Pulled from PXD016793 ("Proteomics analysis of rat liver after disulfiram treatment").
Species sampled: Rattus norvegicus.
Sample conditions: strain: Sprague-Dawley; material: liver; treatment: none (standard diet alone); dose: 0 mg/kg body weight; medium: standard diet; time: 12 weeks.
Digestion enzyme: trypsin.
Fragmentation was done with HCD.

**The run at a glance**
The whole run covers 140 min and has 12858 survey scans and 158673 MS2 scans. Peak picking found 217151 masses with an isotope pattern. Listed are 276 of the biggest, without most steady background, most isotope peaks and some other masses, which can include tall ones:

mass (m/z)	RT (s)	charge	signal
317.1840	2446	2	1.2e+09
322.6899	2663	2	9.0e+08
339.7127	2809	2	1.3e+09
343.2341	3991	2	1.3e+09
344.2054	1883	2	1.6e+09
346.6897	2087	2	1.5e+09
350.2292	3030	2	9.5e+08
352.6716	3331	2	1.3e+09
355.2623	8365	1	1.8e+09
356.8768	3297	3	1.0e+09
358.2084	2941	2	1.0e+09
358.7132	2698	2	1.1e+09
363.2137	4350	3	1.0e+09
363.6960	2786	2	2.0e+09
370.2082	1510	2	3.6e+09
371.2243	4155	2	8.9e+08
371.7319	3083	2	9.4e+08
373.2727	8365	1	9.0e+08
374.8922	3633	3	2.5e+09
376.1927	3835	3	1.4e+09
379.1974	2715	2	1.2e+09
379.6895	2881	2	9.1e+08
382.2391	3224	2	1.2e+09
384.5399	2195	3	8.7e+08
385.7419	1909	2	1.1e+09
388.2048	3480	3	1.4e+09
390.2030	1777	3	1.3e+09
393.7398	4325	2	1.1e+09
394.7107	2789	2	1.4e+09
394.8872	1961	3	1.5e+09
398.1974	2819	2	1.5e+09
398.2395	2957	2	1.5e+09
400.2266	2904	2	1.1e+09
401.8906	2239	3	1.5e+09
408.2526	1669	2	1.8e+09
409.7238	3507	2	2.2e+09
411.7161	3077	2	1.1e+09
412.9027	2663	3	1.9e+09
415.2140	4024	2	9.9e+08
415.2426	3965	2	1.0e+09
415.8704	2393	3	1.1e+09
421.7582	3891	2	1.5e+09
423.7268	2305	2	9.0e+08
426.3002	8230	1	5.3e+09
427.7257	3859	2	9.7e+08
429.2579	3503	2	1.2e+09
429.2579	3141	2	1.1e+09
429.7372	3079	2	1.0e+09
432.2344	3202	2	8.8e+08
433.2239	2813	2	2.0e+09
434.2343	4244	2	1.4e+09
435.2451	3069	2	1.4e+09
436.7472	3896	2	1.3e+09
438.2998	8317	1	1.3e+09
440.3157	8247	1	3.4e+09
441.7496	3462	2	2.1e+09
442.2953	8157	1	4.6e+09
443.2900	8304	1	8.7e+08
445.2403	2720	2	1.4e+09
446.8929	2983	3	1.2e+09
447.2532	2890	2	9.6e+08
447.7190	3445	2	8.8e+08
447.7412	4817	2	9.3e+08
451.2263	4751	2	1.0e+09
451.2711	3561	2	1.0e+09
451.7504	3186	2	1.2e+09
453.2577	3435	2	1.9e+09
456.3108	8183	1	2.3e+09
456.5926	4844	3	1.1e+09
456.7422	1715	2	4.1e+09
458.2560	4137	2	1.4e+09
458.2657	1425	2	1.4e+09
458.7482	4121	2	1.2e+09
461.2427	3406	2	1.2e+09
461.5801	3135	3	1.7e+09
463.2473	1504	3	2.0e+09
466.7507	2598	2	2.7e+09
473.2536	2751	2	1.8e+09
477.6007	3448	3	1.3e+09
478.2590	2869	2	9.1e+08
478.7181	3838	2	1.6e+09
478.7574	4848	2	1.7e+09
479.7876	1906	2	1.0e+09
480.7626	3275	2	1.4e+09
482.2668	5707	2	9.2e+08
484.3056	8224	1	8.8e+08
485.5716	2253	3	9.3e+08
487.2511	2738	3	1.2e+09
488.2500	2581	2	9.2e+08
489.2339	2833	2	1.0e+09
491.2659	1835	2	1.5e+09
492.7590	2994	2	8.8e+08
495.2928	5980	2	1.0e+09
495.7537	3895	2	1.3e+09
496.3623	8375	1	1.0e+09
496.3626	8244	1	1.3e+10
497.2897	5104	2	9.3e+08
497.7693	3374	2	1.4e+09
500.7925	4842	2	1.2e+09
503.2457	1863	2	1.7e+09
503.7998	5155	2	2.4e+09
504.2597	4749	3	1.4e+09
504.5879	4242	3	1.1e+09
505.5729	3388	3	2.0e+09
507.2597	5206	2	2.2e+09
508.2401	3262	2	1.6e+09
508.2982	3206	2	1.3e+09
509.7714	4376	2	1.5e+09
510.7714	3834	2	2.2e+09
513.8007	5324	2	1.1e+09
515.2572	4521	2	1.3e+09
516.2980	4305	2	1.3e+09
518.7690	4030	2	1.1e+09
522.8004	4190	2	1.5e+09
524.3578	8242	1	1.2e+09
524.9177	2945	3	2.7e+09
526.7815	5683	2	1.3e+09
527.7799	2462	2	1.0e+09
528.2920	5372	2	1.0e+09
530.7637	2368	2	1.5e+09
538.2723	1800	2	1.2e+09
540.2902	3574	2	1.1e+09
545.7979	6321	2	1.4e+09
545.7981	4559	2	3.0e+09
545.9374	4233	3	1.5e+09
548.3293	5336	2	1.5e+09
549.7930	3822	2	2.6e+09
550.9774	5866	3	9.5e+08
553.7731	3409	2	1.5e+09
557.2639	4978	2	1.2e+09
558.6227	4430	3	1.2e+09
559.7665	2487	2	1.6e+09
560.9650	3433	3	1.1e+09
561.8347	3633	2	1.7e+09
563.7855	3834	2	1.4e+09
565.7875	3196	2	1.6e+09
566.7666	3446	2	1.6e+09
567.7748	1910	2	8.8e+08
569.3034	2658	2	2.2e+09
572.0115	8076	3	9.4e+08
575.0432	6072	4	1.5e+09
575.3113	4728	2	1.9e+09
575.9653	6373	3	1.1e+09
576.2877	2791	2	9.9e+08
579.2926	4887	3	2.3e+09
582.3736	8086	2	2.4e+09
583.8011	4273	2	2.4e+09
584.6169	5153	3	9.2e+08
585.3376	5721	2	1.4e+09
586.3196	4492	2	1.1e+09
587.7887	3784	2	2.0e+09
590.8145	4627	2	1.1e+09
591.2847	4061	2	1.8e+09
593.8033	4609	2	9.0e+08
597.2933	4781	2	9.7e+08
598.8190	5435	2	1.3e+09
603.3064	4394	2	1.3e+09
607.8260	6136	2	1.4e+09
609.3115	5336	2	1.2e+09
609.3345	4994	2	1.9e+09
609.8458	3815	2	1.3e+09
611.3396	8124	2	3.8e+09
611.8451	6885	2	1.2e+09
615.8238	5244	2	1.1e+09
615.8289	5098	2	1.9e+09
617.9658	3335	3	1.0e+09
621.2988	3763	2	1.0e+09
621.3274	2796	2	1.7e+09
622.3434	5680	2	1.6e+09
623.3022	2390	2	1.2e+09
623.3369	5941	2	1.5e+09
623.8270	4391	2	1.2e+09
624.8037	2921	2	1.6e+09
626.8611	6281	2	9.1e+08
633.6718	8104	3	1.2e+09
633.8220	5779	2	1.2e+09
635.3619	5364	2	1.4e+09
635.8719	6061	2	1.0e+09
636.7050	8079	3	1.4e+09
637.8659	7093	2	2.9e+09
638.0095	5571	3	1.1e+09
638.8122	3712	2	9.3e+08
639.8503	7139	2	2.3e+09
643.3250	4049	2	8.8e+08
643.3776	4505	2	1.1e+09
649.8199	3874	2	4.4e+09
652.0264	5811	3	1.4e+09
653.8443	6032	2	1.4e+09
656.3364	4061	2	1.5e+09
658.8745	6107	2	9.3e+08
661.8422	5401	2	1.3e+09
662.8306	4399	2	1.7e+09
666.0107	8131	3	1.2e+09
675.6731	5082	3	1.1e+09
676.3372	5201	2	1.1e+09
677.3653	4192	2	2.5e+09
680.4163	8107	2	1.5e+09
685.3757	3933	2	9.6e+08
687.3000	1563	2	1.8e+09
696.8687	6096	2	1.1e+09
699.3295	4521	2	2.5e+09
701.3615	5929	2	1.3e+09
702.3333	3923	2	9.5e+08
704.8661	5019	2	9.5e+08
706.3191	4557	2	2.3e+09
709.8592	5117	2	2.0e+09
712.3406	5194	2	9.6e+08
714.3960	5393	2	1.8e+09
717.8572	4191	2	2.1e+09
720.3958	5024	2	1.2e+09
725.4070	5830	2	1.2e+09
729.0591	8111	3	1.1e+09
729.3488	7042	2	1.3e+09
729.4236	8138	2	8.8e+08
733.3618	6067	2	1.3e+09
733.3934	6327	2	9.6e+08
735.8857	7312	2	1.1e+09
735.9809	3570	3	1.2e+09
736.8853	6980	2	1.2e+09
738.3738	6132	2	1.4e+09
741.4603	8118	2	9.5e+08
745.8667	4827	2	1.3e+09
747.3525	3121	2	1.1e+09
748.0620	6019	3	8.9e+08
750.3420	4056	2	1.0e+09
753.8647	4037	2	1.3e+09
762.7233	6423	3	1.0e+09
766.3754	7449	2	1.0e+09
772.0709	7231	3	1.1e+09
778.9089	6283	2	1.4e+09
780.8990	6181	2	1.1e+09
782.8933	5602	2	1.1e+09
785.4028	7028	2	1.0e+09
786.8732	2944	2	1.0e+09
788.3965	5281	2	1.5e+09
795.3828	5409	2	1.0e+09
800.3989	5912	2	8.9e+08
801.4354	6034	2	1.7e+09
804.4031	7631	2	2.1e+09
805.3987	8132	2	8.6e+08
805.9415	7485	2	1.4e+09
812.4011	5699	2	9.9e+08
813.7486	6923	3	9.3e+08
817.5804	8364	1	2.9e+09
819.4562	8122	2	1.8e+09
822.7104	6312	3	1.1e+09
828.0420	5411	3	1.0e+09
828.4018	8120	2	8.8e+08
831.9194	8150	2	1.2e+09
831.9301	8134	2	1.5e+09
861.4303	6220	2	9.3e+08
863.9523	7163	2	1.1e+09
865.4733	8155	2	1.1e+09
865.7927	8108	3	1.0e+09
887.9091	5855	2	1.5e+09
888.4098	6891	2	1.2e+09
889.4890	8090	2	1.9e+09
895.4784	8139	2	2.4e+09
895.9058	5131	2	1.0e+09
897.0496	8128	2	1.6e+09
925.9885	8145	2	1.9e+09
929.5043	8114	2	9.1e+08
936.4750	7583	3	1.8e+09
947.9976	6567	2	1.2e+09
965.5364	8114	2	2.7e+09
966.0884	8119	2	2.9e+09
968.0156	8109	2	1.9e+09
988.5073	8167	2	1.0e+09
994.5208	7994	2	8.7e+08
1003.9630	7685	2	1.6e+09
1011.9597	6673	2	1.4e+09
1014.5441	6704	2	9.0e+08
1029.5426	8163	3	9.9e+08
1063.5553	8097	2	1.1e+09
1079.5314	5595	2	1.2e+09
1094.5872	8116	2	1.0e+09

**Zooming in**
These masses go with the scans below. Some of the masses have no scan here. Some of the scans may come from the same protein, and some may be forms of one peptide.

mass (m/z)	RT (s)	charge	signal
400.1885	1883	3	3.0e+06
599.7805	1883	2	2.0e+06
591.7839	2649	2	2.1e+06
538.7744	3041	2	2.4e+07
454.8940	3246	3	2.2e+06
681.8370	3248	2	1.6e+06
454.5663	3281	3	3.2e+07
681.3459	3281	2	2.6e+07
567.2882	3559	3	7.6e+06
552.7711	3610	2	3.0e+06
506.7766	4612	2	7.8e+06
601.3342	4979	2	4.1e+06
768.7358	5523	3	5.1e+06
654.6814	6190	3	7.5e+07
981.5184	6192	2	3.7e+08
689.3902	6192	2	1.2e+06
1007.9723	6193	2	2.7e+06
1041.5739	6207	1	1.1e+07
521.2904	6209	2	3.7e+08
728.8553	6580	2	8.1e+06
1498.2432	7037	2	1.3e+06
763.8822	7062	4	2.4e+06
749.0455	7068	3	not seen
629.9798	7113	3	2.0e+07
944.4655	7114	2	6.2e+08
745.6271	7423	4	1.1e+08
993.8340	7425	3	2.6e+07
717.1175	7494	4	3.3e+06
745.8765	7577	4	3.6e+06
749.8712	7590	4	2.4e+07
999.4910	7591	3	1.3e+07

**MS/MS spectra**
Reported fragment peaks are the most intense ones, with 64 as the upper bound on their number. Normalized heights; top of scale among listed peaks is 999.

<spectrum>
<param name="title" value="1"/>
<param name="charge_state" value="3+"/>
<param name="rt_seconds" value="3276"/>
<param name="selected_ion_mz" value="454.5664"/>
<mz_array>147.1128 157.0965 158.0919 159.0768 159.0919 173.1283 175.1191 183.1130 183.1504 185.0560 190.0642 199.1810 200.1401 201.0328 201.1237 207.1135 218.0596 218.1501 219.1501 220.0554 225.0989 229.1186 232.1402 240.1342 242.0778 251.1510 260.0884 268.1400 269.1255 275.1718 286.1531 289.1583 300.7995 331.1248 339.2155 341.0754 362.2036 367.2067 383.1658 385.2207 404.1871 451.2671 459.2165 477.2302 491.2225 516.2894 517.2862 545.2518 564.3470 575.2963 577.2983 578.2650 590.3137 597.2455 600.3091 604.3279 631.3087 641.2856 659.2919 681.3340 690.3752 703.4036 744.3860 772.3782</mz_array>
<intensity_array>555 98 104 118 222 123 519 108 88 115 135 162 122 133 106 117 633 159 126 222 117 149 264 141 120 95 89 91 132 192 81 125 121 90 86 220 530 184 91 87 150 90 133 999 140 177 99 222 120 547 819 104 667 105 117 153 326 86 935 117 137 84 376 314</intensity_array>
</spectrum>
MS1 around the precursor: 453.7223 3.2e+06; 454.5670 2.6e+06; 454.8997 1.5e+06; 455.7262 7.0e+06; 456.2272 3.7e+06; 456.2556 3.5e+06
Candidate peptides:
1. ERVC(cam)NLIDSGAK	99%
Assignments: y1 = 147.1128; y2-H2O = 200.1401; y2-NH3 = 201.1237; y2 = 218.1501; internal DSG-H2O = 242.0778; internal DSG = 260.0884; b2-H2O = 268.1400; b2-NH3 = 269.1255; y3 = 275.1718; b2 = 286.1531; internal DSGA = 331.1248; y4 = 362.2036; b3-H2O = 367.2067; b3 = 385.2207; y5-H2O = 459.2165; y5 = 477.2302; b4 = 545.2518; y6 = 590.3137; b5-H2O = 641.2856; b5 = 659.2919; y7 = 703.4036; a6 = 744.3860; b6 = 772.3782

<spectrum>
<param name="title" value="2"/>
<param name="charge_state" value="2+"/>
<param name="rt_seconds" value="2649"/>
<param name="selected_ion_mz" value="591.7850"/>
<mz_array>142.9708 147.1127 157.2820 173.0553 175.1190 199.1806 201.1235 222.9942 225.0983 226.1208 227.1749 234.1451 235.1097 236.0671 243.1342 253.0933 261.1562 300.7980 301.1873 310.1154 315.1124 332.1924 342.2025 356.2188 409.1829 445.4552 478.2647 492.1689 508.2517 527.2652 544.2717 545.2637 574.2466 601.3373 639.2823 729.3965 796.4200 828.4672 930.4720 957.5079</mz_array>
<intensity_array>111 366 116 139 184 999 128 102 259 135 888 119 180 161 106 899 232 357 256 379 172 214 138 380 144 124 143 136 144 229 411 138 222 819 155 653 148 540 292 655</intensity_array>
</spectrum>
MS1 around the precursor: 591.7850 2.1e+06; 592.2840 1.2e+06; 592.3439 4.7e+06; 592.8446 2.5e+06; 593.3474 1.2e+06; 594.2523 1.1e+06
Candidate peptides:
1. N(deam)HGVVMPDANK	95%
Assignments: y1 = 147.1127; a2 = 225.0983; b2-NH3 = 236.0671; b2 = 253.0933; y2 = 261.1562; b3 = 310.1154; y3 = 332.1924; b4 = 409.1829; b5 = 508.2517; y5 = 544.2717; y9 = 930.4720

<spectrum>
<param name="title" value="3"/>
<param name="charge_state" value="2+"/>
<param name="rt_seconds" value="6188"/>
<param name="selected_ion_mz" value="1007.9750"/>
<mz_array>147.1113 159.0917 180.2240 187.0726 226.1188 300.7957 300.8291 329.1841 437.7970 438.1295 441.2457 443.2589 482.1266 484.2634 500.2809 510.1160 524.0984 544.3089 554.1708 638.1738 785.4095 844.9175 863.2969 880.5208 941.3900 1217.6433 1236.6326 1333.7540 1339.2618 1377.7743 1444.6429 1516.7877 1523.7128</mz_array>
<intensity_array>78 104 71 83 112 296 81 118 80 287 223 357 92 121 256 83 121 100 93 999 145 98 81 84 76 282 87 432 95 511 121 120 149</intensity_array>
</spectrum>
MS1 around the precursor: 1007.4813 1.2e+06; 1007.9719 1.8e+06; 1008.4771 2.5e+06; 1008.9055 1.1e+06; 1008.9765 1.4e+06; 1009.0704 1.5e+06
Candidate peptides:
1. VNAGDQPGADLGPLITPQAK and an iron(III) ion in place of three protons (+52.911 Da), position not fixed by the fragments	40%
Assignments: y1 = 147.1113; internal PGA = 226.1188; y3-NH3 = 329.1841; y4 = 443.2589; b5 = 510.1160; y5 = 544.3089; b6 = 638.1738; y14 = 1377.7743

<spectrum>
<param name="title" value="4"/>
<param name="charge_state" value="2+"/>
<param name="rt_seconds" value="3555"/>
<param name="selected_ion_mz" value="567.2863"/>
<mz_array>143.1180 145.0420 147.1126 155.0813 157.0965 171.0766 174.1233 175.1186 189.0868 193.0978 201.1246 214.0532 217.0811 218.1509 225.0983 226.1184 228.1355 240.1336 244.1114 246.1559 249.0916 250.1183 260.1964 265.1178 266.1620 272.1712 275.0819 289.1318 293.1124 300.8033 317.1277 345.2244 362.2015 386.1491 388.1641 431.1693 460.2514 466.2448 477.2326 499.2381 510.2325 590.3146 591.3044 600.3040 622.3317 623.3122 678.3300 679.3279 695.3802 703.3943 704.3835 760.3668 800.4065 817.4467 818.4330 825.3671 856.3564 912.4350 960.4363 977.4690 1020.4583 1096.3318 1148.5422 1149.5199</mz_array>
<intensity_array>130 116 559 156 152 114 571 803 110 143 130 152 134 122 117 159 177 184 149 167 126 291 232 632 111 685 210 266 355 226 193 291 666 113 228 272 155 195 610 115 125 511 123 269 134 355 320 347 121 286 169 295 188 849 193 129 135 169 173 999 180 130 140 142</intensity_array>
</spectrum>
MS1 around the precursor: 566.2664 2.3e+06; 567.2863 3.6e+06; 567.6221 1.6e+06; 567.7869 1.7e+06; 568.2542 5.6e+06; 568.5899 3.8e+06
Relative to scan 1, this peptide measures about 228.12 Da lighter. The peaks in common include scan 1's y1, y2, y4, y5, y6 and y7. Moved by the same mass: scan 1's b3 to 157.0965 (b1 here), b4 to 317.1277 (b2 here), b5 to 431.1693 (b3 here).
Candidate peptides:
1. (cam)-VC(cam)NLIDSGAK	85%
Assignments: y1 = 147.1126; b1 = 157.0965; y2-NH3 = 201.1246; y2 = 218.1509; a2 = 289.1318; b2 = 317.1277; y4 = 362.2015; internal C(cam)NL = 388.1641; b3 = 431.1693; y5 = 477.2326; y6 = 590.3146; y7 = 703.3943; y8-NH3 = 800.4065; y8 = 817.4467; y9-NH3 = 960.4363; y9 = 977.4690

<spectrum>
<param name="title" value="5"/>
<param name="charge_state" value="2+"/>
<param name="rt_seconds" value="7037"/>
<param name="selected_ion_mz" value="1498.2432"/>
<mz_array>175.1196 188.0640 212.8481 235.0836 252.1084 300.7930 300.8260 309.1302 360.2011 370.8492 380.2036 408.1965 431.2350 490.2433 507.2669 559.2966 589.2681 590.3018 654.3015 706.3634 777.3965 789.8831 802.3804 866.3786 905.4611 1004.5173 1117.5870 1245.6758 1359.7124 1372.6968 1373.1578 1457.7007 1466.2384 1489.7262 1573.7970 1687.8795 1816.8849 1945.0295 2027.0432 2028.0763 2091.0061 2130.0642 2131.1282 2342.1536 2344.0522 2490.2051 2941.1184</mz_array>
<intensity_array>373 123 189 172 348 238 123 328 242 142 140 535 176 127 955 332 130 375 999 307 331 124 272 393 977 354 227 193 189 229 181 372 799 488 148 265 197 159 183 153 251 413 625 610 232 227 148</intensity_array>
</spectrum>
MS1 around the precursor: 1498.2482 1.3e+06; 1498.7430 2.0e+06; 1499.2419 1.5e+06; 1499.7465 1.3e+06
Candidate peptides:
1. NHGVVM(ox)PDANKENTLNQLVGAAFGAAGQR	99%
Assignments: y1 = 175.1196; b2-NH3 = 235.0836; b2 = 252.1084; b3 = 309.1302; y3 = 360.2011; a4 = 380.2036; b4 = 408.1965; y4 = 431.2350; b5-NH3 = 490.2433; b5 = 507.2669; y6 = 559.2966; b6-CH4SO = 590.3018; b6 = 654.3015; y7 = 706.3634; y8 = 777.3965; b8-CH4SO = 802.3804; b8 = 866.3786; y10 = 905.4611; y11 = 1004.5173; y13 = 1245.6758; y14 = 1359.7124; y27^2+ = 1372.6968; p-CH4SO^2+ = 1466.2384; p-NH3^2+ = 1489.7262; y17 = 1687.8795; y19 = 1945.0295; b19 = 2091.0061; y21 = 2130.0642; y23 = 2342.1536

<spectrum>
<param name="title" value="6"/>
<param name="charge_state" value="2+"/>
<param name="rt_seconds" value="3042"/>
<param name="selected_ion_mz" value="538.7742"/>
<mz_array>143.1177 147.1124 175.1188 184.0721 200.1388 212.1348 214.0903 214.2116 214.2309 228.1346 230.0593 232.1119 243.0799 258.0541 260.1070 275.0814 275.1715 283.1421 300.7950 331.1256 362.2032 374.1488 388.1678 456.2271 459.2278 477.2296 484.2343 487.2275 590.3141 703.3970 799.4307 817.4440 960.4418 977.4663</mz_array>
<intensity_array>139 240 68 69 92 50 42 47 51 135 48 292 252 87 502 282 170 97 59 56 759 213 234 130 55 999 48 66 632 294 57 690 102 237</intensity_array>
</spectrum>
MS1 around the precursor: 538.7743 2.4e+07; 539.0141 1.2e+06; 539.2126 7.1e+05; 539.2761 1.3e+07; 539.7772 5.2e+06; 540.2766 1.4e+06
Against scan 4, this peptide measures about 57.02 Da lighter. Shared peaks include scan 4's y1, y4, y5, y6, y7, y8 and y9. Moved by the same mass: scan 4's b2 to 260.1070, b3 to 374.1488.
Candidate peptides:
1. VC(cam)NLIDSGAK	99%
Assignments: y1 = 147.1124; y2-H2O = 200.1388; internal NL = 228.1346; a2 = 232.1119; b2 = 260.1070; internal C(cam)N = 275.0814; y3 = 275.1715; internal DSGA = 331.1256; y4 = 362.2032; b3 = 374.1488; y5 = 477.2296; b4 = 487.2275; y6 = 590.3141; y7 = 703.3970; y8-H2O = 799.4307; y8 = 817.4440; y9-NH3 = 960.4418; y9 = 977.4663

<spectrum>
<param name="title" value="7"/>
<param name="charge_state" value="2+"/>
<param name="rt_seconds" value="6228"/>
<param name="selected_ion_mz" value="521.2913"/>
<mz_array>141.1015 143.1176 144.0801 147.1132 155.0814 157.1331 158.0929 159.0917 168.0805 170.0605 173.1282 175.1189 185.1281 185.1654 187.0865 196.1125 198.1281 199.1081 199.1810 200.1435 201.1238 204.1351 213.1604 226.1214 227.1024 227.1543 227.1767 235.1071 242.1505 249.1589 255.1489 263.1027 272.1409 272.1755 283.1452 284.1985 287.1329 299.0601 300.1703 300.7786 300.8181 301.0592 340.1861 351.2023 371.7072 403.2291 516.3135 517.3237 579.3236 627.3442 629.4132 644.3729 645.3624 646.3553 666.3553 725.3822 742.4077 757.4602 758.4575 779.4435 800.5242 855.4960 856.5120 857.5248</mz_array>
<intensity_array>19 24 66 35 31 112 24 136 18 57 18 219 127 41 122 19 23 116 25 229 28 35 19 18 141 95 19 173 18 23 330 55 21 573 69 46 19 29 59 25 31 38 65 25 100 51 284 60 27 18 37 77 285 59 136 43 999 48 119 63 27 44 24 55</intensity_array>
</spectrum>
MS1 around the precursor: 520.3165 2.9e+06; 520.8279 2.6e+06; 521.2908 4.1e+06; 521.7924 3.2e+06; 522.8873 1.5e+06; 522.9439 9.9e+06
Candidate peptides:
1. WLPELVER	99%
Assignments: y1-NH3 = 158.0929; immonium W = 159.0917; y1 = 175.1189; internal LV-CO = 185.1654; internal PE-CO = 199.1081; internal LV = 213.1604; internal PE = 227.1024; a2 = 272.1755; y2-NH3 = 287.1329; b2 = 300.1703; internal LPE = 340.1861; y6^2+ = 371.7072; y3 = 403.2291; y4 = 516.3135; y5-H2O = 627.3442; y5 = 645.3624; y6-NH3 = 725.3822; y6 = 742.4077; y7 = 855.4960

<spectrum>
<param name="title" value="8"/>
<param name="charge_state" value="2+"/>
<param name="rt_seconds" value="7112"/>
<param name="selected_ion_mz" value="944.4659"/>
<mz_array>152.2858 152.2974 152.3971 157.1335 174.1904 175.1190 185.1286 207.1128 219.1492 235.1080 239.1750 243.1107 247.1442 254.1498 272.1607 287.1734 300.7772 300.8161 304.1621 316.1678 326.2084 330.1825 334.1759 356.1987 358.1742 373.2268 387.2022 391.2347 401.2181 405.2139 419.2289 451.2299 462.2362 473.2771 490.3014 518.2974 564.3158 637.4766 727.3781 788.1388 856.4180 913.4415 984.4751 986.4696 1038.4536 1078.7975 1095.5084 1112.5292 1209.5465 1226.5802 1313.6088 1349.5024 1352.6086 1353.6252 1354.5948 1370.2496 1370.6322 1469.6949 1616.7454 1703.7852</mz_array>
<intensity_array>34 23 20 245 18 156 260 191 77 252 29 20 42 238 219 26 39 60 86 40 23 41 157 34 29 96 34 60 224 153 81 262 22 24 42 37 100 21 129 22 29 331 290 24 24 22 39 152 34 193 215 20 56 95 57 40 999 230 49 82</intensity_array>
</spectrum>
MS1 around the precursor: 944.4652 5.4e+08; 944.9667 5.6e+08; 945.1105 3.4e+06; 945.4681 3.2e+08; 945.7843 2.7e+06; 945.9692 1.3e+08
Candidate peptides:
1. AISFVGSNQAGEYIFER	99%
Assignments: a2 = 157.1335; y1 = 175.1190; b2 = 185.1286; internal SF-CO = 207.1128; internal FV-CO = 219.1492; internal SF = 235.1080; internal NQ = 243.1107; internal FV = 247.1442; b3-H2O = 254.1498; b3 = 272.1607; y2 = 304.1621; internal SFV-H2O = 316.1678; internal SFV = 334.1759; internal VGSN = 358.1742; a4 = 391.2347; b4-H2O = 401.2181; b4 = 419.2289; y3 = 451.2299; a5 = 490.3014; b5 = 518.2974; y4 = 564.3158; y5 = 727.3781; y6 = 856.4180; y7 = 913.4415; y8 = 984.4751; y9-NH3 = 1095.5084; y9 = 1112.5292; y10-NH3 = 1209.5465; y10 = 1226.5802; y11 = 1313.6088; y12 = 1370.6322; y13 = 1469.6949

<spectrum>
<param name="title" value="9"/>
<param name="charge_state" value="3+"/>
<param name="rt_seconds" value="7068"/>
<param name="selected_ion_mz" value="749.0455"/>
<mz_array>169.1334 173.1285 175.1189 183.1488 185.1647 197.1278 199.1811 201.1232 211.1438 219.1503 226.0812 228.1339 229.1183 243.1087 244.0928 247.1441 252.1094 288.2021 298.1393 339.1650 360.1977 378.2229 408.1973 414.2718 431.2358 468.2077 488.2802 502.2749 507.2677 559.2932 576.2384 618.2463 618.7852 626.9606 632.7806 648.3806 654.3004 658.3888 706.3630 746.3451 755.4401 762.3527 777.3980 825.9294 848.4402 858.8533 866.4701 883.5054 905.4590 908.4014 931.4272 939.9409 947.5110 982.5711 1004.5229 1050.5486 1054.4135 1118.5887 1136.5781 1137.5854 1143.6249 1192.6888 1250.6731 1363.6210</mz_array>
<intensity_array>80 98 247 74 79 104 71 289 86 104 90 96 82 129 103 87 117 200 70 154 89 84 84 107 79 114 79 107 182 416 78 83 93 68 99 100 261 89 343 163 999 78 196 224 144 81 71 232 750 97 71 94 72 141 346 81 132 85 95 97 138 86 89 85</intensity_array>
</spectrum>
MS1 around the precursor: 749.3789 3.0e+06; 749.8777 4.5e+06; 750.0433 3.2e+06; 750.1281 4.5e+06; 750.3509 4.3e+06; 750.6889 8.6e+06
Relative to scan 5, the neutral mass is about 750.36 Da lighter. The peaks in common include that scan's y1, y3, y4, y6, y7, y8, y10 and y11.
Candidate peptides:
1. DANKENTLNQLVGAAFGAAGQR	90%
Assignments: y1 = 175.1189; internal VGA = 228.1339; y3 = 360.1977; y4 = 431.2358; y5 = 502.2749; y6 = 559.2932; y7 = 706.3630; y8 = 777.3980; y9 = 848.4402; y10 = 905.4590; y11 = 1004.5229

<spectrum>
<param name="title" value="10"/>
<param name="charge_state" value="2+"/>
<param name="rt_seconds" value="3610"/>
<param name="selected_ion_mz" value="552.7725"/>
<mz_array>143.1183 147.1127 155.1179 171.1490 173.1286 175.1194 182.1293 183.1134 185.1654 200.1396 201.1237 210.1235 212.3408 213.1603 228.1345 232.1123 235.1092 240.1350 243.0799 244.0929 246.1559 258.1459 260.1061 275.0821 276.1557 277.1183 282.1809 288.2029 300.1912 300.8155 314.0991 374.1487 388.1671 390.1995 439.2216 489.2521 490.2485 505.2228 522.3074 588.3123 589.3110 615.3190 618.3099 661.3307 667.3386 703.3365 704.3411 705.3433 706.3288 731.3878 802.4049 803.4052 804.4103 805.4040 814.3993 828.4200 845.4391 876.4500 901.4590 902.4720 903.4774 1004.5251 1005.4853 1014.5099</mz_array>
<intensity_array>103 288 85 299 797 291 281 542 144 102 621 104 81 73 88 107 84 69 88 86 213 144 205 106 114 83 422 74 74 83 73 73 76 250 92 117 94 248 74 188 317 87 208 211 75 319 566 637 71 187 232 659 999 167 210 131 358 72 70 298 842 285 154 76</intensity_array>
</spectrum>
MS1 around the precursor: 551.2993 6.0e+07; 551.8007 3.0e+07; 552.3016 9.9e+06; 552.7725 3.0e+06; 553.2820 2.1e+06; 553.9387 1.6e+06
Against scan 6, the neutral mass is about 28.00 Da heavier. Recurring here: scan 6's b2, b3 and y1. Moved by the same mass: scan 6's y4 to 390.1995, y5 to 505.2228, y6 to 618.3099, y7 to 731.3878, y8 to 845.4391.
Candidate peptides:
1. VC(cam)NLIDS(fo)GAK	85%
Assignments: y1 = 147.1127; y2-H2O = 200.1396; y2-NH3 = 201.1237; a2 = 232.1123; internal S(fo)GA = 244.0929; y3-NH3 = 258.1459; b2 = 260.1061; b3 = 374.1487; internal C(cam)NL = 388.1671; y4 = 390.1995; y5 = 505.2228; y6 = 618.3099; y7 = 731.3878; y8-NH3 = 828.4200; y8 = 845.4391; y9 = 1005.4853

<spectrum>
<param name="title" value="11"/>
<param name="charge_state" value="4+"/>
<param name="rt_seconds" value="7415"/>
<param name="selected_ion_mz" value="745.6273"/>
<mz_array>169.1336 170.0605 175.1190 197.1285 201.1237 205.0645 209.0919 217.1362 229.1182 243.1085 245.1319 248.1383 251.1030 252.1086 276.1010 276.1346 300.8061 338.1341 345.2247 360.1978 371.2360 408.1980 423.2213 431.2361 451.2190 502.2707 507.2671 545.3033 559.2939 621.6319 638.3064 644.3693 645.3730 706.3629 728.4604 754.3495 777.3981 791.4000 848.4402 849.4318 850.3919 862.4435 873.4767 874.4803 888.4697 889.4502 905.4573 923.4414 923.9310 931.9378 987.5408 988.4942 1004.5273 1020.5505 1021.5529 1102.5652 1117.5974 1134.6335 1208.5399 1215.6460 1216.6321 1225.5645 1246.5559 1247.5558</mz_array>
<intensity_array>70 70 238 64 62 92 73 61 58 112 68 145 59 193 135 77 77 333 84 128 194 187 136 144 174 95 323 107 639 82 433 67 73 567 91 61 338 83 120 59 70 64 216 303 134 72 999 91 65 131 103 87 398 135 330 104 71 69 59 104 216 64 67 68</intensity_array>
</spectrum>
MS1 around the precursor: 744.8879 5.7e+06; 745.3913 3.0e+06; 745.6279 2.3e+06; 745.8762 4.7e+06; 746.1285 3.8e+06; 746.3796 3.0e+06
Compared with scan 5, the neutral mass is about 15.99 Da lighter. Recurring here: that scan's y1, y3, y4, y6, y7, y8, y10 and y11. Moved by the same mass: that scan's b6 to 638.3064, b8 to 850.3919.
Candidate peptides:
1. NHGVVMPDANKENTLNQLVGAAFGAAGQR	99%
Assignments: y1 = 175.1190; internal NQ = 243.1085; b5-H2O^2+ = 245.1319; b2 = 252.1086; internal AFG = 276.1346; y3 = 360.1978; b4 = 408.1980; y4 = 431.2361; y5 = 502.2707; b5 = 507.2671; y6 = 559.2939; b17^3+ = 621.6319; b6 = 638.3064; y7 = 706.3629; b14^2+ = 754.3495; y8 = 777.3981; y9 = 848.4402; b8 = 850.3919; y10 = 905.4573; b17^2+ = 931.9378; b18^2+ = 988.4942; y11 = 1004.5273

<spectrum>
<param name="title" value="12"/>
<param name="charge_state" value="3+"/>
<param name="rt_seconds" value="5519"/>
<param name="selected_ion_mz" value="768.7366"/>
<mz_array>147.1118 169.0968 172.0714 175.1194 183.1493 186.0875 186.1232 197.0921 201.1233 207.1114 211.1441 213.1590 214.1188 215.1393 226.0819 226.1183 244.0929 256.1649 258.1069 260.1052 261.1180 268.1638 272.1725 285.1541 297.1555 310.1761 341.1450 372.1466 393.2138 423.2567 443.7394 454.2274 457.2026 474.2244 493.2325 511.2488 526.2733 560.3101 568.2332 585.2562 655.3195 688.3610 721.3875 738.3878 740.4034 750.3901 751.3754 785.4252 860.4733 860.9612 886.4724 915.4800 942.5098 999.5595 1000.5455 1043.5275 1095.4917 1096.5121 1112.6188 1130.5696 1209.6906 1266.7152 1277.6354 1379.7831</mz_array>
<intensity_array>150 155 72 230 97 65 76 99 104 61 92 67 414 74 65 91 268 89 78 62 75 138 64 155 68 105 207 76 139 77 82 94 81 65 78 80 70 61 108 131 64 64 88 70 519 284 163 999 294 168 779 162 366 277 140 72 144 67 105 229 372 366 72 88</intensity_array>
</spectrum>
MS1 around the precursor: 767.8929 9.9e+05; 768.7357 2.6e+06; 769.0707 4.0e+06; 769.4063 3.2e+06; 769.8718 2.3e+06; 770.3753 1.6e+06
Candidate peptides:
1. VNAGDQPGADLGPLITPQAK(cam)ER	65%
2. VNAGDQPGADLGPLITPQAKE(cam)R	5%
Assignments (first sequence): y1 = 175.1194; internal PL-CO = 183.1493; internal NA = 186.0875; a2 = 186.1232; b2-NH3 = 197.0921; internal PL = 211.1441; b2 = 214.1188; internal IT = 215.1393; internal QP = 226.1183; internal DQ = 244.0929; internal LGP = 268.1638; b3 = 285.1541; internal PQA = 297.1555; internal DQP = 341.1450; y6^2+ = 393.2138; y7^2+ = 443.7394; internal PGADL = 454.2274; b5 = 457.2026; internal PGADLG = 511.2488; y4 = 560.3101; b6-NH3 = 568.2332; b6 = 585.2562; y5 = 688.3610; y6 = 785.4252; y16^2+ = 860.4733; y7 = 886.4724; y17-H2O^2+ = 915.4800; y8 = 999.5595; b12 = 1095.4917; y10 = 1209.6906; y11 = 1266.7152; y12 = 1379.7831

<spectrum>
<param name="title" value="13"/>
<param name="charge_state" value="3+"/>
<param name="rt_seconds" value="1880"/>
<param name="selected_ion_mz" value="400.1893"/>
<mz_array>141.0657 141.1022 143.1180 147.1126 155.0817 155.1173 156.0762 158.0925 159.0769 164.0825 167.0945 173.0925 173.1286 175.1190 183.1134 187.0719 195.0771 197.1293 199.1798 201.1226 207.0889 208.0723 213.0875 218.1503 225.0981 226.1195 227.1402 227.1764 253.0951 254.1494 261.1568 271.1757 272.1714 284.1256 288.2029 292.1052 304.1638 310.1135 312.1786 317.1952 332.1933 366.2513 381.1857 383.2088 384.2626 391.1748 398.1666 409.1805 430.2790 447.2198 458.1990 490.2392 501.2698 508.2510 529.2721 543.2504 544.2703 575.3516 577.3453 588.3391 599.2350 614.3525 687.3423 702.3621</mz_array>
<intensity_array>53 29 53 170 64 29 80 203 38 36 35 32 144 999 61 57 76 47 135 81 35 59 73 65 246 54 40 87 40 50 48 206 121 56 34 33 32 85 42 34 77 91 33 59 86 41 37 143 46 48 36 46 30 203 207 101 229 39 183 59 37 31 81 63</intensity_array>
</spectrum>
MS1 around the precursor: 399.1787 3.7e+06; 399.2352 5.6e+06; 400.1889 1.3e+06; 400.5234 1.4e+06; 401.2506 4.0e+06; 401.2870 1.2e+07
Against scan 2, the neutral mass is about 15.99 Da heavier. Recurring here: that scan's b2, b3, b4, b5, y1, y2, y3 and y5.
Candidate peptides:
1. N(deam)HGVVM(ox)PDANK	99%
Assignments: y1 = 147.1126; a2 = 225.0981; b2 = 253.0951; y2 = 261.1568; internal PDA = 284.1256; b3-H2O = 292.1052; b3 = 310.1135; y3 = 332.1933; a4 = 381.1857; b4-H2O = 391.1748; internal PDAN = 398.1666; b4 = 409.1805; y4 = 447.2198; b5-H2O = 490.2392; b5 = 508.2510; y5 = 544.2703

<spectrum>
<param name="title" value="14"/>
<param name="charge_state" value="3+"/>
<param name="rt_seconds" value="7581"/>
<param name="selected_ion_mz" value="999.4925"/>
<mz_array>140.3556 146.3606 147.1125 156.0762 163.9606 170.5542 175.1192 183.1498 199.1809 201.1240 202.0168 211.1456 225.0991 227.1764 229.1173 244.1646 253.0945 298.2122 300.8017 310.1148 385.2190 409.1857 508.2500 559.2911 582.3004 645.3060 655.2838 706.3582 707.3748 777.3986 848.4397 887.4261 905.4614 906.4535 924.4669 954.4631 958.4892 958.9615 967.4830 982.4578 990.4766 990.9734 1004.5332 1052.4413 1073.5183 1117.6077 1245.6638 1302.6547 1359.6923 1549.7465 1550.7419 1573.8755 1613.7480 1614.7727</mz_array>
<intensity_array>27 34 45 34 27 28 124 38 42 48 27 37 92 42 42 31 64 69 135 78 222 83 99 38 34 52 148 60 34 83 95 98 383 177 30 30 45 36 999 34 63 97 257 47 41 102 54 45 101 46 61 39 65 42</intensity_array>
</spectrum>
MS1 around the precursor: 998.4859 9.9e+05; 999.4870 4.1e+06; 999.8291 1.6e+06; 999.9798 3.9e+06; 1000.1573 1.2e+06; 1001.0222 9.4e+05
Relative to scan 5, this peptide measures about 0.98 Da heavier. Recurring here: scan 5's y1, y6, y7, y8, y10, y11, y13 and y14. Shifted by that mass: scan 5's b2 to 253.0945, b3 to 310.1148, b4 to 409.1857, b5 to 508.2500, b6 to 655.2838.
Candidate peptides:
1. N(deam)HGVVM(ox)PDANKENTLNQLVGAAFGAAGQR	98%
Assignments: y1 = 175.1192; a2 = 225.0991; b2 = 253.0945; b3 = 310.1148; b4 = 409.1857; b5 = 508.2500; y6 = 559.2911; b6 = 655.2838; y7 = 706.3582; y8 = 777.3986; y9 = 848.4397; y10 = 905.4614; y11 = 1004.5332; b10 = 1052.4413; y12 = 1117.6077; y13 = 1245.6638; y14 = 1359.6923; y16 = 1573.8755

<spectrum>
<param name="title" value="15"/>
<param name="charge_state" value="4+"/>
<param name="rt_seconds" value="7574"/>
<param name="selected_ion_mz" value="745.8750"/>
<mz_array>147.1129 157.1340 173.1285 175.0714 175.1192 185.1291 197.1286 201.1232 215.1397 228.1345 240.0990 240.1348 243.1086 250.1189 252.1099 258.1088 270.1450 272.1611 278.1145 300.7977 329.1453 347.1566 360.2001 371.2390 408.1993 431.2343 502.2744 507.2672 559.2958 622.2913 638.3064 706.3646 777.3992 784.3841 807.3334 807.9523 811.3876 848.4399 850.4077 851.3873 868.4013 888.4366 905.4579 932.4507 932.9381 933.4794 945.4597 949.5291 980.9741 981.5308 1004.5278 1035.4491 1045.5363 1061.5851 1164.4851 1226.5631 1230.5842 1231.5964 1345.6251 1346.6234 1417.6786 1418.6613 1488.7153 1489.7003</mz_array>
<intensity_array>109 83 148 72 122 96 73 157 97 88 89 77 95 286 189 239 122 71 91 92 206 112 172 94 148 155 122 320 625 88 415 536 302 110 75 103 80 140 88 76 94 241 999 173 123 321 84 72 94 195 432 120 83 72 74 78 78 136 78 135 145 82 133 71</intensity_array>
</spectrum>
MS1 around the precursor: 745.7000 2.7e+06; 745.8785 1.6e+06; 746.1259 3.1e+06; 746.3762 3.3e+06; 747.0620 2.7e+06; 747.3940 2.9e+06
Candidate peptides:
1. NHGVVMPDANKEN(deam)TLNQLVGAAFGAAGQR	45%
2. NHGVVMPDAN(deam)KENTLNQLVGAAFGAAGQR	40%
3. NHGVVMPDANKENTLN(deam)QLVGAAFGAAGQR	5%
Assignments (first sequence): y1 = 175.1192; internal TL-H2O = 197.1286; internal TL = 215.1397; internal LN = 228.1345; internal NQ = 243.1086; b2 = 252.1099; y3 = 360.2001; b4 = 408.1993; y4 = 431.2343; y5 = 502.2744; b5 = 507.2672; y6 = 559.2958; b6 = 638.3064; y7 = 706.3646; y8 = 777.3992; b15^2+ = 811.3876; y9 = 848.4399; b16^2+ = 868.4013; y10-NH3 = 888.4366; y10 = 905.4579; y11 = 1004.5278; b24-NH3^2+ = 1231.5964

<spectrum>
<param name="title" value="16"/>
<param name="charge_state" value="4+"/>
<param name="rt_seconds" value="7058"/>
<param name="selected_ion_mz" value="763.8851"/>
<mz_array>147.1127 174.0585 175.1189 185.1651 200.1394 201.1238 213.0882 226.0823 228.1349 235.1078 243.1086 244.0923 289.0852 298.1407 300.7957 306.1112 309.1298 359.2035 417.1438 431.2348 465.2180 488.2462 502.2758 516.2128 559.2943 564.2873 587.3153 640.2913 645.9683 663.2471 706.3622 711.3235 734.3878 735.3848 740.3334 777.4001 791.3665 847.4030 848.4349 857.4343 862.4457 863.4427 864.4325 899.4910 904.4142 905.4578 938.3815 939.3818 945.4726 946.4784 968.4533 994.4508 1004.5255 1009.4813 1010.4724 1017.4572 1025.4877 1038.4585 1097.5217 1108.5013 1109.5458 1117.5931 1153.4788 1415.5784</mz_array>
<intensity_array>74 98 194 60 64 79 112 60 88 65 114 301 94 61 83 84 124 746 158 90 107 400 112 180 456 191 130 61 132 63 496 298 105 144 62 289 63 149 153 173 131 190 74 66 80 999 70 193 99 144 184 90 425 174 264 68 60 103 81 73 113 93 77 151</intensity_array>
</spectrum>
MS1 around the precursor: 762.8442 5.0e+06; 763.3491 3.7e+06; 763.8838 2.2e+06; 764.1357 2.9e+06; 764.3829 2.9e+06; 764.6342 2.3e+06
Compared with scan 5, this peptide measures about 57.04 Da heavier. Recurring here: scan 5's y1, y4, y6, y7, y8, y10 and y11.
Candidate peptides:
1. NH(cam)GVVM(ox)PDANKENTLNQLVGAAFGAAGQR	65%
2. (cam)-NHGVVM(ox)PDANKENTLNQLVGAAFGAAGQR	10%
Assignments (first sequence): y1 = 175.1189; internal LN-CO = 200.1394; internal PD = 213.0882; internal EN-H2O = 226.0823; internal LN = 228.1349; internal NQ = 243.1086; internal EN = 244.0923; b2 = 309.1298; y4 = 431.2348; b4 = 465.2180; y5 = 502.2758; y6 = 559.2943; b5 = 564.2873; b17^3+ = 645.9683; y7 = 706.3622; b6 = 711.3235; b13^2+ = 740.3334; y8 = 777.4001; b15^2+ = 847.4030; y9 = 848.4349; y25^3+ = 863.4427; b16^2+ = 904.4142; y10 = 905.4578; b17^2+ = 968.4533; b9 = 994.4508; y11 = 1004.5255

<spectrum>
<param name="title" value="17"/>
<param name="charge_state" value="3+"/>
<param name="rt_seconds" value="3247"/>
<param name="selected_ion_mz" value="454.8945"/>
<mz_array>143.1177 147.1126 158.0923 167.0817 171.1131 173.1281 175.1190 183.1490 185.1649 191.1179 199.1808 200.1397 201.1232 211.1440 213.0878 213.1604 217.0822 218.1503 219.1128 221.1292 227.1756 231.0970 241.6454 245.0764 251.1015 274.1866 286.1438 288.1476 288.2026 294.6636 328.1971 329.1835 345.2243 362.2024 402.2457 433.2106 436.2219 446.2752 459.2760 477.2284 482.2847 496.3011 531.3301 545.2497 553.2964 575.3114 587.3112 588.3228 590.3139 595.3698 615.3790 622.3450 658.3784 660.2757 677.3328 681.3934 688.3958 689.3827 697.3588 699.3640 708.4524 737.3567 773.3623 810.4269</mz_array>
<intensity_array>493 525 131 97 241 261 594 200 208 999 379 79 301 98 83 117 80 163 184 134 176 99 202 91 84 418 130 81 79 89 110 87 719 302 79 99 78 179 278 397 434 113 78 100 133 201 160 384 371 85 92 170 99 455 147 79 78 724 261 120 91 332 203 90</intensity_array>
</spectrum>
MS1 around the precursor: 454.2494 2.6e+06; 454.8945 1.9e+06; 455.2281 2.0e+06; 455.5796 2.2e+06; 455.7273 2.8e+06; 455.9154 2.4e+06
Against scan 1, the neutral mass is about 0.98 Da heavier. Recurring here: scan 1's b4, y1, y2, y4, y5 and y6. Moved by the same mass: that scan's b5 to 660.2757, b6 to 773.3623.
Candidate peptides:
1. ERVC(cam)N(deam)LIDSGAK	98%
Assignments: y1 = 147.1126; y2-H2O = 200.1397; y2-NH3 = 201.1232; y2 = 218.1503; y4 = 362.2024; y5 = 477.2284; b4 = 545.2497; y6 = 590.3139; b5 = 660.2757; b6 = 773.3623

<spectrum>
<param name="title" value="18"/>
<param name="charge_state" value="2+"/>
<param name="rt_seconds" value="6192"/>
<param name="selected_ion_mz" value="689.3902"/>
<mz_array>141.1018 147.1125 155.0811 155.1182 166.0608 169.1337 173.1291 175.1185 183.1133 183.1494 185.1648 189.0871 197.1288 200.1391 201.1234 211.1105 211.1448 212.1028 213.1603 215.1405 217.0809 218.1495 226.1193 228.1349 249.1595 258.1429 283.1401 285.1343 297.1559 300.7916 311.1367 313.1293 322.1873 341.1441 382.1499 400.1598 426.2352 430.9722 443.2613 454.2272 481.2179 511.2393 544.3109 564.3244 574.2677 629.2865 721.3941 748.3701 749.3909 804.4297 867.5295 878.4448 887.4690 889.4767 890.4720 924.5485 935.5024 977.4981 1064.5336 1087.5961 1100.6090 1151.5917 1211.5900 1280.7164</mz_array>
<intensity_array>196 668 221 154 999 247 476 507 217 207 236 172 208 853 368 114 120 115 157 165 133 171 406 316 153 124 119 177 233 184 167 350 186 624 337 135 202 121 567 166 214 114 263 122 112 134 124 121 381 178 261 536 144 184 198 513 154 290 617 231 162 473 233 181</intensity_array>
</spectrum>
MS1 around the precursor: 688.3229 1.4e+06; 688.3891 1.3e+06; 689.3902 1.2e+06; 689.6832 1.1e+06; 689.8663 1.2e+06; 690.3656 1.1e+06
Candidate peptides:
1. PGADLGPLITPQAK	99%
Assignments: y1 = 147.1125; b2 = 155.0811; y2-H2O = 200.1391; y2-NH3 = 201.1234; y2 = 218.1495; b3 = 226.1193; internal PQA = 297.1559; b4 = 341.1441; y4-NH3 = 426.2352; y4 = 443.2613; b5 = 454.2272; y5 = 544.3109; b8 = 721.3941; y8 = 867.5295; y9 = 924.5485; y13 = 1280.7164

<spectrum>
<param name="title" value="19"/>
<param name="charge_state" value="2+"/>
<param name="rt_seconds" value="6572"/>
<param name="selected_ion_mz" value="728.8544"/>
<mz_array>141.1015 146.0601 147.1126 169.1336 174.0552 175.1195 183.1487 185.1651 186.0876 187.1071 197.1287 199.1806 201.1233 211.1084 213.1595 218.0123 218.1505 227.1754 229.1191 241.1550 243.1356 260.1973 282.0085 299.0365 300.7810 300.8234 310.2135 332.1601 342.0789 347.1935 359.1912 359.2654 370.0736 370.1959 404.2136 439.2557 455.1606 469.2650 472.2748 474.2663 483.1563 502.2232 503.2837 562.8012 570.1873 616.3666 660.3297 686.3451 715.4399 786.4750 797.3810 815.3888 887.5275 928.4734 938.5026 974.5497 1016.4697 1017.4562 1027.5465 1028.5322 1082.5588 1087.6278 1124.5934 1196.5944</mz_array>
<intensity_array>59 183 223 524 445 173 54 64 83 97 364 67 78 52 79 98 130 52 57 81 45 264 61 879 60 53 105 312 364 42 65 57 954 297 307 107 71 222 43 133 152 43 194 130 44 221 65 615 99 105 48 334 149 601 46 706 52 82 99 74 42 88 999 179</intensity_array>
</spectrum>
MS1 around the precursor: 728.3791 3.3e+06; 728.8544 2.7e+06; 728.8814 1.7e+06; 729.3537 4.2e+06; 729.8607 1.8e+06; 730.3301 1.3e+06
Candidate peptides:
1. C(triox)M(ox)ALSTAVLVGEAK	90%
Assignments: y1 = 147.1126; y2-NH3 = 201.1233; y2 = 218.1505; b2 = 299.0365; a3 = 342.0789; y3 = 347.1935; internal STAV = 359.1912; b3 = 370.0736; y4 = 404.2136; a4 = 455.1606; b4 = 483.1563; y5 = 503.2837; b5 = 570.1873; y6 = 616.3666; y7 = 715.4399; y8 = 786.4750; y9 = 887.5275; y10 = 974.5497; y11 = 1087.6278

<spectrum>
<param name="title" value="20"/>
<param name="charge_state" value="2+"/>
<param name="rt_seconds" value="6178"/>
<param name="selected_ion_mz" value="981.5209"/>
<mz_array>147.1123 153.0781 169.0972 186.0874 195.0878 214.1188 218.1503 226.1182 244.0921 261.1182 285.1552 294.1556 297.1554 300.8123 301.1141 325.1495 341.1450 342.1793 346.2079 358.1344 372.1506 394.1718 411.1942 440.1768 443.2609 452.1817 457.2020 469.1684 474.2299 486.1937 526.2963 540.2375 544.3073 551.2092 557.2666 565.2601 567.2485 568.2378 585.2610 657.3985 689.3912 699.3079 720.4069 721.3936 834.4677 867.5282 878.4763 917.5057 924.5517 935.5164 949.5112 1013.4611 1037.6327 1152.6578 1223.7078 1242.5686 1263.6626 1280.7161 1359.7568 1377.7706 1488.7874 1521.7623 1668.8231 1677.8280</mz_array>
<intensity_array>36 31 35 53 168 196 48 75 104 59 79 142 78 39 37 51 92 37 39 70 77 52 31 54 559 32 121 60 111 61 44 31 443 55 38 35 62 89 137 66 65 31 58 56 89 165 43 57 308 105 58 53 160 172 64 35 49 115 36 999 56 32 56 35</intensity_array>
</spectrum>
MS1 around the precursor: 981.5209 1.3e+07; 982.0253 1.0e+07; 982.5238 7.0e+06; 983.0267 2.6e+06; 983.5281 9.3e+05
Compared with scan 18, this peptide measures about 584.26 Da heavier. Shared peaks include scan 18's y1, y2, y4, y5, y8, y9 and y13.
Candidate peptides:
1. VNAGDQPGADLGPLITPQAK	99%
Assignments: y1 = 147.1123; internal NA = 186.0874; b2 = 214.1188; y2 = 218.1503; internal QP = 226.1182; internal DQ = 244.0921; b3 = 285.1552; internal PQA = 297.1554; internal GDQ = 301.1141; b4-NH3 = 325.1495; internal DQP = 341.1450; b4 = 342.1793; y3 = 346.2079; internal NAGD = 358.1344; internal AGDQ = 372.1506; b5-NH3 = 440.1768; y4 = 443.2609; b5 = 457.2020; y5-H2O = 526.2963; y5 = 544.3073; a6 = 557.2666; b6-H2O = 567.2485; b6-NH3 = 568.2378; b6 = 585.2610; y6 = 657.3985; y14^2+ = 689.3912; y8 = 867.5282; y9 = 924.5517; y10 = 1037.6327; y11 = 1152.6578; y12 = 1223.7078; y13 = 1280.7161; y14-H2O = 1359.7568; y14 = 1377.7706; y15-NH3 = 1488.7874
Further peaks fit a co-eluting peptide: GHVFEESQVAGTPMFVVK (2+), giving b2 = 195.0878; b3 = 294.1556; b6 = 699.3079; y6 = 720.4069; y8 = 878.4763; y9 = 949.5112; b9 = 1013.4611; b12 = 1242.5686; y14 = 1521.7623; y15 = 1668.8231

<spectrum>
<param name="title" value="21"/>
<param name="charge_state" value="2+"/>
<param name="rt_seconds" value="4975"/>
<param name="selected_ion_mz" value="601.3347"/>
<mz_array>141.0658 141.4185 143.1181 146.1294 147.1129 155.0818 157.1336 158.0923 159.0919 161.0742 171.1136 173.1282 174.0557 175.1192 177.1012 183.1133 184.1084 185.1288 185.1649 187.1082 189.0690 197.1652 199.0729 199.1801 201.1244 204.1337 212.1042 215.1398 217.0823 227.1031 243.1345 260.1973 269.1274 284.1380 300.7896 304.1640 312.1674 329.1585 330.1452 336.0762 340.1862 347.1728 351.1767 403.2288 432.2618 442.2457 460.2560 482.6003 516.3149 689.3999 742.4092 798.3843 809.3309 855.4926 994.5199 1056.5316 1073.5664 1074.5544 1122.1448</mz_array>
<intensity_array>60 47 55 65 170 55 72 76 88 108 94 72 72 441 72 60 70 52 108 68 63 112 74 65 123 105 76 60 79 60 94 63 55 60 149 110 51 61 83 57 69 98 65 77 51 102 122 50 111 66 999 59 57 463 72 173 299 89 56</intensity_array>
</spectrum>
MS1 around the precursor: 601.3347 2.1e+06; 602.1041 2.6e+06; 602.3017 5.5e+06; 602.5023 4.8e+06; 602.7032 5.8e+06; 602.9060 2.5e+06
Relative to scan 7, this peptide measures about 160.09 Da heavier. Shared peaks include that scan's y1, y3, y4, y6 and y7. Moved by the same mass: that scan's b2 to 460.2560 (b3 here).
Candidate peptides:
1. KW(diox)LPELVER	90%
Assignments: y1-NH3 = 158.0923; immonium W = 159.0919; y1 = 175.1192; internal EL-CO = 215.1398; internal PE = 227.1031; internal EL = 243.1345; y2 = 304.1640; b2-H2O = 329.1585; b2-NH3 = 330.1452; internal LPE = 340.1862; b2 = 347.1728; y3 = 403.2288; a3 = 432.2618; b3-H2O = 442.2457; b3 = 460.2560; y4 = 516.3149; y6 = 742.4092; y7 = 855.4926; y8-NH3 = 1056.5316; y8 = 1073.5664

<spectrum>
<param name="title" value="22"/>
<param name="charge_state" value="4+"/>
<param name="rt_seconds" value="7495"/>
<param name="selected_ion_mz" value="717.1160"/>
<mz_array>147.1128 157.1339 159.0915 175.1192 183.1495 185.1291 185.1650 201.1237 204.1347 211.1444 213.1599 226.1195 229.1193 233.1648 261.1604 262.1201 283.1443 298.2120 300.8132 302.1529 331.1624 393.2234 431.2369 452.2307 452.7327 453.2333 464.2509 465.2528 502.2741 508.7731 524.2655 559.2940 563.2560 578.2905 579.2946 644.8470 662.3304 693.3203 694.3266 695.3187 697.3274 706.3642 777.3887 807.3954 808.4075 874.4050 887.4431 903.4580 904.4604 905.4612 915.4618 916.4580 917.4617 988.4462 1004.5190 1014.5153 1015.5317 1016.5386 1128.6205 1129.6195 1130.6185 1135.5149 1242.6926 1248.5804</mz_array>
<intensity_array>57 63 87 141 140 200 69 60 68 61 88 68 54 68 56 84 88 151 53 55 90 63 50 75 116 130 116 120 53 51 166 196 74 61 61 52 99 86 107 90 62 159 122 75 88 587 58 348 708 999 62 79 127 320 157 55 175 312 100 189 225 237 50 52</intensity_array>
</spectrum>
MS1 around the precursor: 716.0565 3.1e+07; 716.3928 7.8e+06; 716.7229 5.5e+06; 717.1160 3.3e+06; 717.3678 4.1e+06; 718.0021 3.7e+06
Against scan 11, this peptide measures about 114.05 Da lighter. Shared peaks include scan 11's y1, y4, y5, y6, y7, y10 and y11. Shifted by that mass, divided by the ion's charge: that scan's b5 to 393.2234 (b4 here), b6 to 524.2655 (b5 here), b14^2+ to 697.3274 (b13^2+ here).
Candidate peptides:
1. HGVVMPDANKENTLNQLVGAAFGAAGQR	90%
Assignments: y1 = 175.1192; b4 = 393.2234; y4 = 431.2369; y10^2+ = 453.2333; y5 = 502.2741; b5 = 524.2655; y6 = 559.2940; b13^2+ = 697.3274; y7 = 706.3642; y10 = 905.4612; y11 = 1004.5190

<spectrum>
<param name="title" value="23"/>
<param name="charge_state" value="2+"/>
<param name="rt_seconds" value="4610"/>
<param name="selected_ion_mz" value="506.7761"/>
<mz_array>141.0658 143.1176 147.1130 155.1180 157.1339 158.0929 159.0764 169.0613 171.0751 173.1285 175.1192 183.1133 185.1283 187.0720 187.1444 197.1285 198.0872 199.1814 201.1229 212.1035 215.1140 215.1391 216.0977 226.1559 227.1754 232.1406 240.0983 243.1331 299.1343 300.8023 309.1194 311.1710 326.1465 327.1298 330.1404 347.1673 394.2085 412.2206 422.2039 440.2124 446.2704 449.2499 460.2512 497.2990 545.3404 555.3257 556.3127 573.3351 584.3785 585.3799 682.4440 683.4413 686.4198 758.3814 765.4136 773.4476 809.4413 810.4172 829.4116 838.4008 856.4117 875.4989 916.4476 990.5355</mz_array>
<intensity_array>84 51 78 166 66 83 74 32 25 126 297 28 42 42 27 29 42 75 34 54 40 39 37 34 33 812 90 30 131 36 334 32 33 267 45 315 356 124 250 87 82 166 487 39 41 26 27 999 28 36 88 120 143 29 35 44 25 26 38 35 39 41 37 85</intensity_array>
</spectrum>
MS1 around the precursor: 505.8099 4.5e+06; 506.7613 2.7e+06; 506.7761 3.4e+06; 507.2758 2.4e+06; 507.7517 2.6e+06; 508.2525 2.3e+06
Candidate peptides:
1. (pyro)-EGASILLDGR	70%
Assignments: a2 = 141.0658; y1-NH3 = 158.0929; internal AS = 159.0764; b2 = 169.0613; internal SI-CO = 173.1285; y1 = 175.1192; internal SI-H2O = 183.1133; internal GAS-H2O = 198.0872; internal IL-CO = 199.1814; internal SI = 201.1229; a3 = 212.1035; y2-NH3 = 215.1140; internal GAS = 216.0977; internal IL = 227.1754; y2 = 232.1406; b3 = 240.0983; a4 = 299.1343; b4-H2O = 309.1194; b4 = 327.1298; y3-NH3 = 330.1404; y3 = 347.1673; a5 = 412.2206; b5-H2O = 422.2039; b5 = 440.2124; y4 = 460.2512; y5-H2O = 555.3257; y5-NH3 = 556.3127; y5 = 573.3351; y6 = 686.4198; y7 = 773.4476

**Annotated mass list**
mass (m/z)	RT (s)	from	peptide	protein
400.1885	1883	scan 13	N(deam)HGVVM(ox)PDANK	Aldh6a1
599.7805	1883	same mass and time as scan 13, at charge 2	N(deam)HGVVM(ox)PDANK	Aldh6a1
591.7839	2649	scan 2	N(deam)HGVVMPDANK	Aldh6a1
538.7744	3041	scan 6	VC(cam)NLIDSGAK	Aldh6a1
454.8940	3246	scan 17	ERVC(cam)N(deam)LIDSGAK	Aldh6a1
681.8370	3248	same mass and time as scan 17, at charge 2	ERVC(cam)N(deam)LIDSGAK	Aldh6a1
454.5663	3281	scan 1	ERVC(cam)NLIDSGAK	Aldh6a1
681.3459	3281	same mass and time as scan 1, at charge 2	ERVC(cam)NLIDSGAK	Aldh6a1
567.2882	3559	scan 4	(cam)-VC(cam)NLIDSGAK	Aldh6a1
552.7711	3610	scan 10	VC(cam)NLIDS(fo)GAK	Aldh6a1
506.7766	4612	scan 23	(pyro)-EGASILLDGR (uncertain)	Aldh6a1, if the peptide is right
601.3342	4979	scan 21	KW(diox)LPELVER	Aldh6a1
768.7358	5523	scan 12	VNAGDQPGADLGPLITPQAK(cam)ER (uncertain)	Aldh6a1, if the peptide is right
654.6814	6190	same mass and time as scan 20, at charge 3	VNAGDQPGADLGPLITPQAK	Aldh6a1
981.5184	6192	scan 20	VNAGDQPGADLGPLITPQAK	Aldh6a1
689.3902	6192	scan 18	PGADLGPLITPQAK	Aldh6a1
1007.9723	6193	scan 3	VNAGDQPGADLGPLITPQAK + an iron(III) ion in place of three protons (+52.911 Da) (site open) (only a guess)	Aldh6a1, if the peptide is right
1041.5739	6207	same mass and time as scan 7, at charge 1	WLPELVER	Aldh6a1
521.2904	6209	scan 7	WLPELVER	Aldh6a1
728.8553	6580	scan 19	C(triox)M(ox)ALSTAVLVGEAK	Aldh6a1
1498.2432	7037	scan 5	NHGVVM(ox)PDANKENTLNQLVGAAFGAAGQR	Aldh6a1
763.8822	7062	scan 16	NH(cam)GVVM(ox)PDANKENTLNQLVGAAFGAAGQR (uncertain)	Aldh6a1, if the peptide is right
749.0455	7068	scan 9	DANKENTLNQLVGAAFGAAGQR	Aldh6a1
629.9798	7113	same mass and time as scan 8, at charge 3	AISFVGSNQAGEYIFER	Aldh6a1
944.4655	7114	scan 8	AISFVGSNQAGEYIFER	Aldh6a1
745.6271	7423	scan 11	NHGVVMPDANKENTLNQLVGAAFGAAGQR	Aldh6a1
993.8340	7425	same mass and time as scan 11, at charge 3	NHGVVMPDANKENTLNQLVGAAFGAAGQR	Aldh6a1
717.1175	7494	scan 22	HGVVMPDANKENTLNQLVGAAFGAAGQR	Aldh6a1
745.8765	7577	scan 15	NHGVVMPDANKEN(deam)TLNQLVGAAFGAAGQR (site uncertain)	Aldh6a1
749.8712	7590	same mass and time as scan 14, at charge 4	N(deam)HGVVM(ox)PDANKENTLNQLVGAAFGAAGQR	Aldh6a1
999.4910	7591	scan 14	N(deam)HGVVM(ox)PDANKENTLNQLVGAAFGAAGQR	Aldh6a1

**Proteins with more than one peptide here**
- Scans 1, 2, 4, 5, 6, 7, 8, 9, 10, 11, 13, 14, 15, 17, 18, 19, 20, 21 and 22: 12 peptides of Methylmalonate-semialdehyde/malonate-semialdehyde dehydrogenase [acylating], mitochondrial (Aldh6a1, Q02253). These scans cover residues 256-272, 288-339 and 345-376 of its 535 residues. Scans 3, 12, 16 and 23 may belong here too.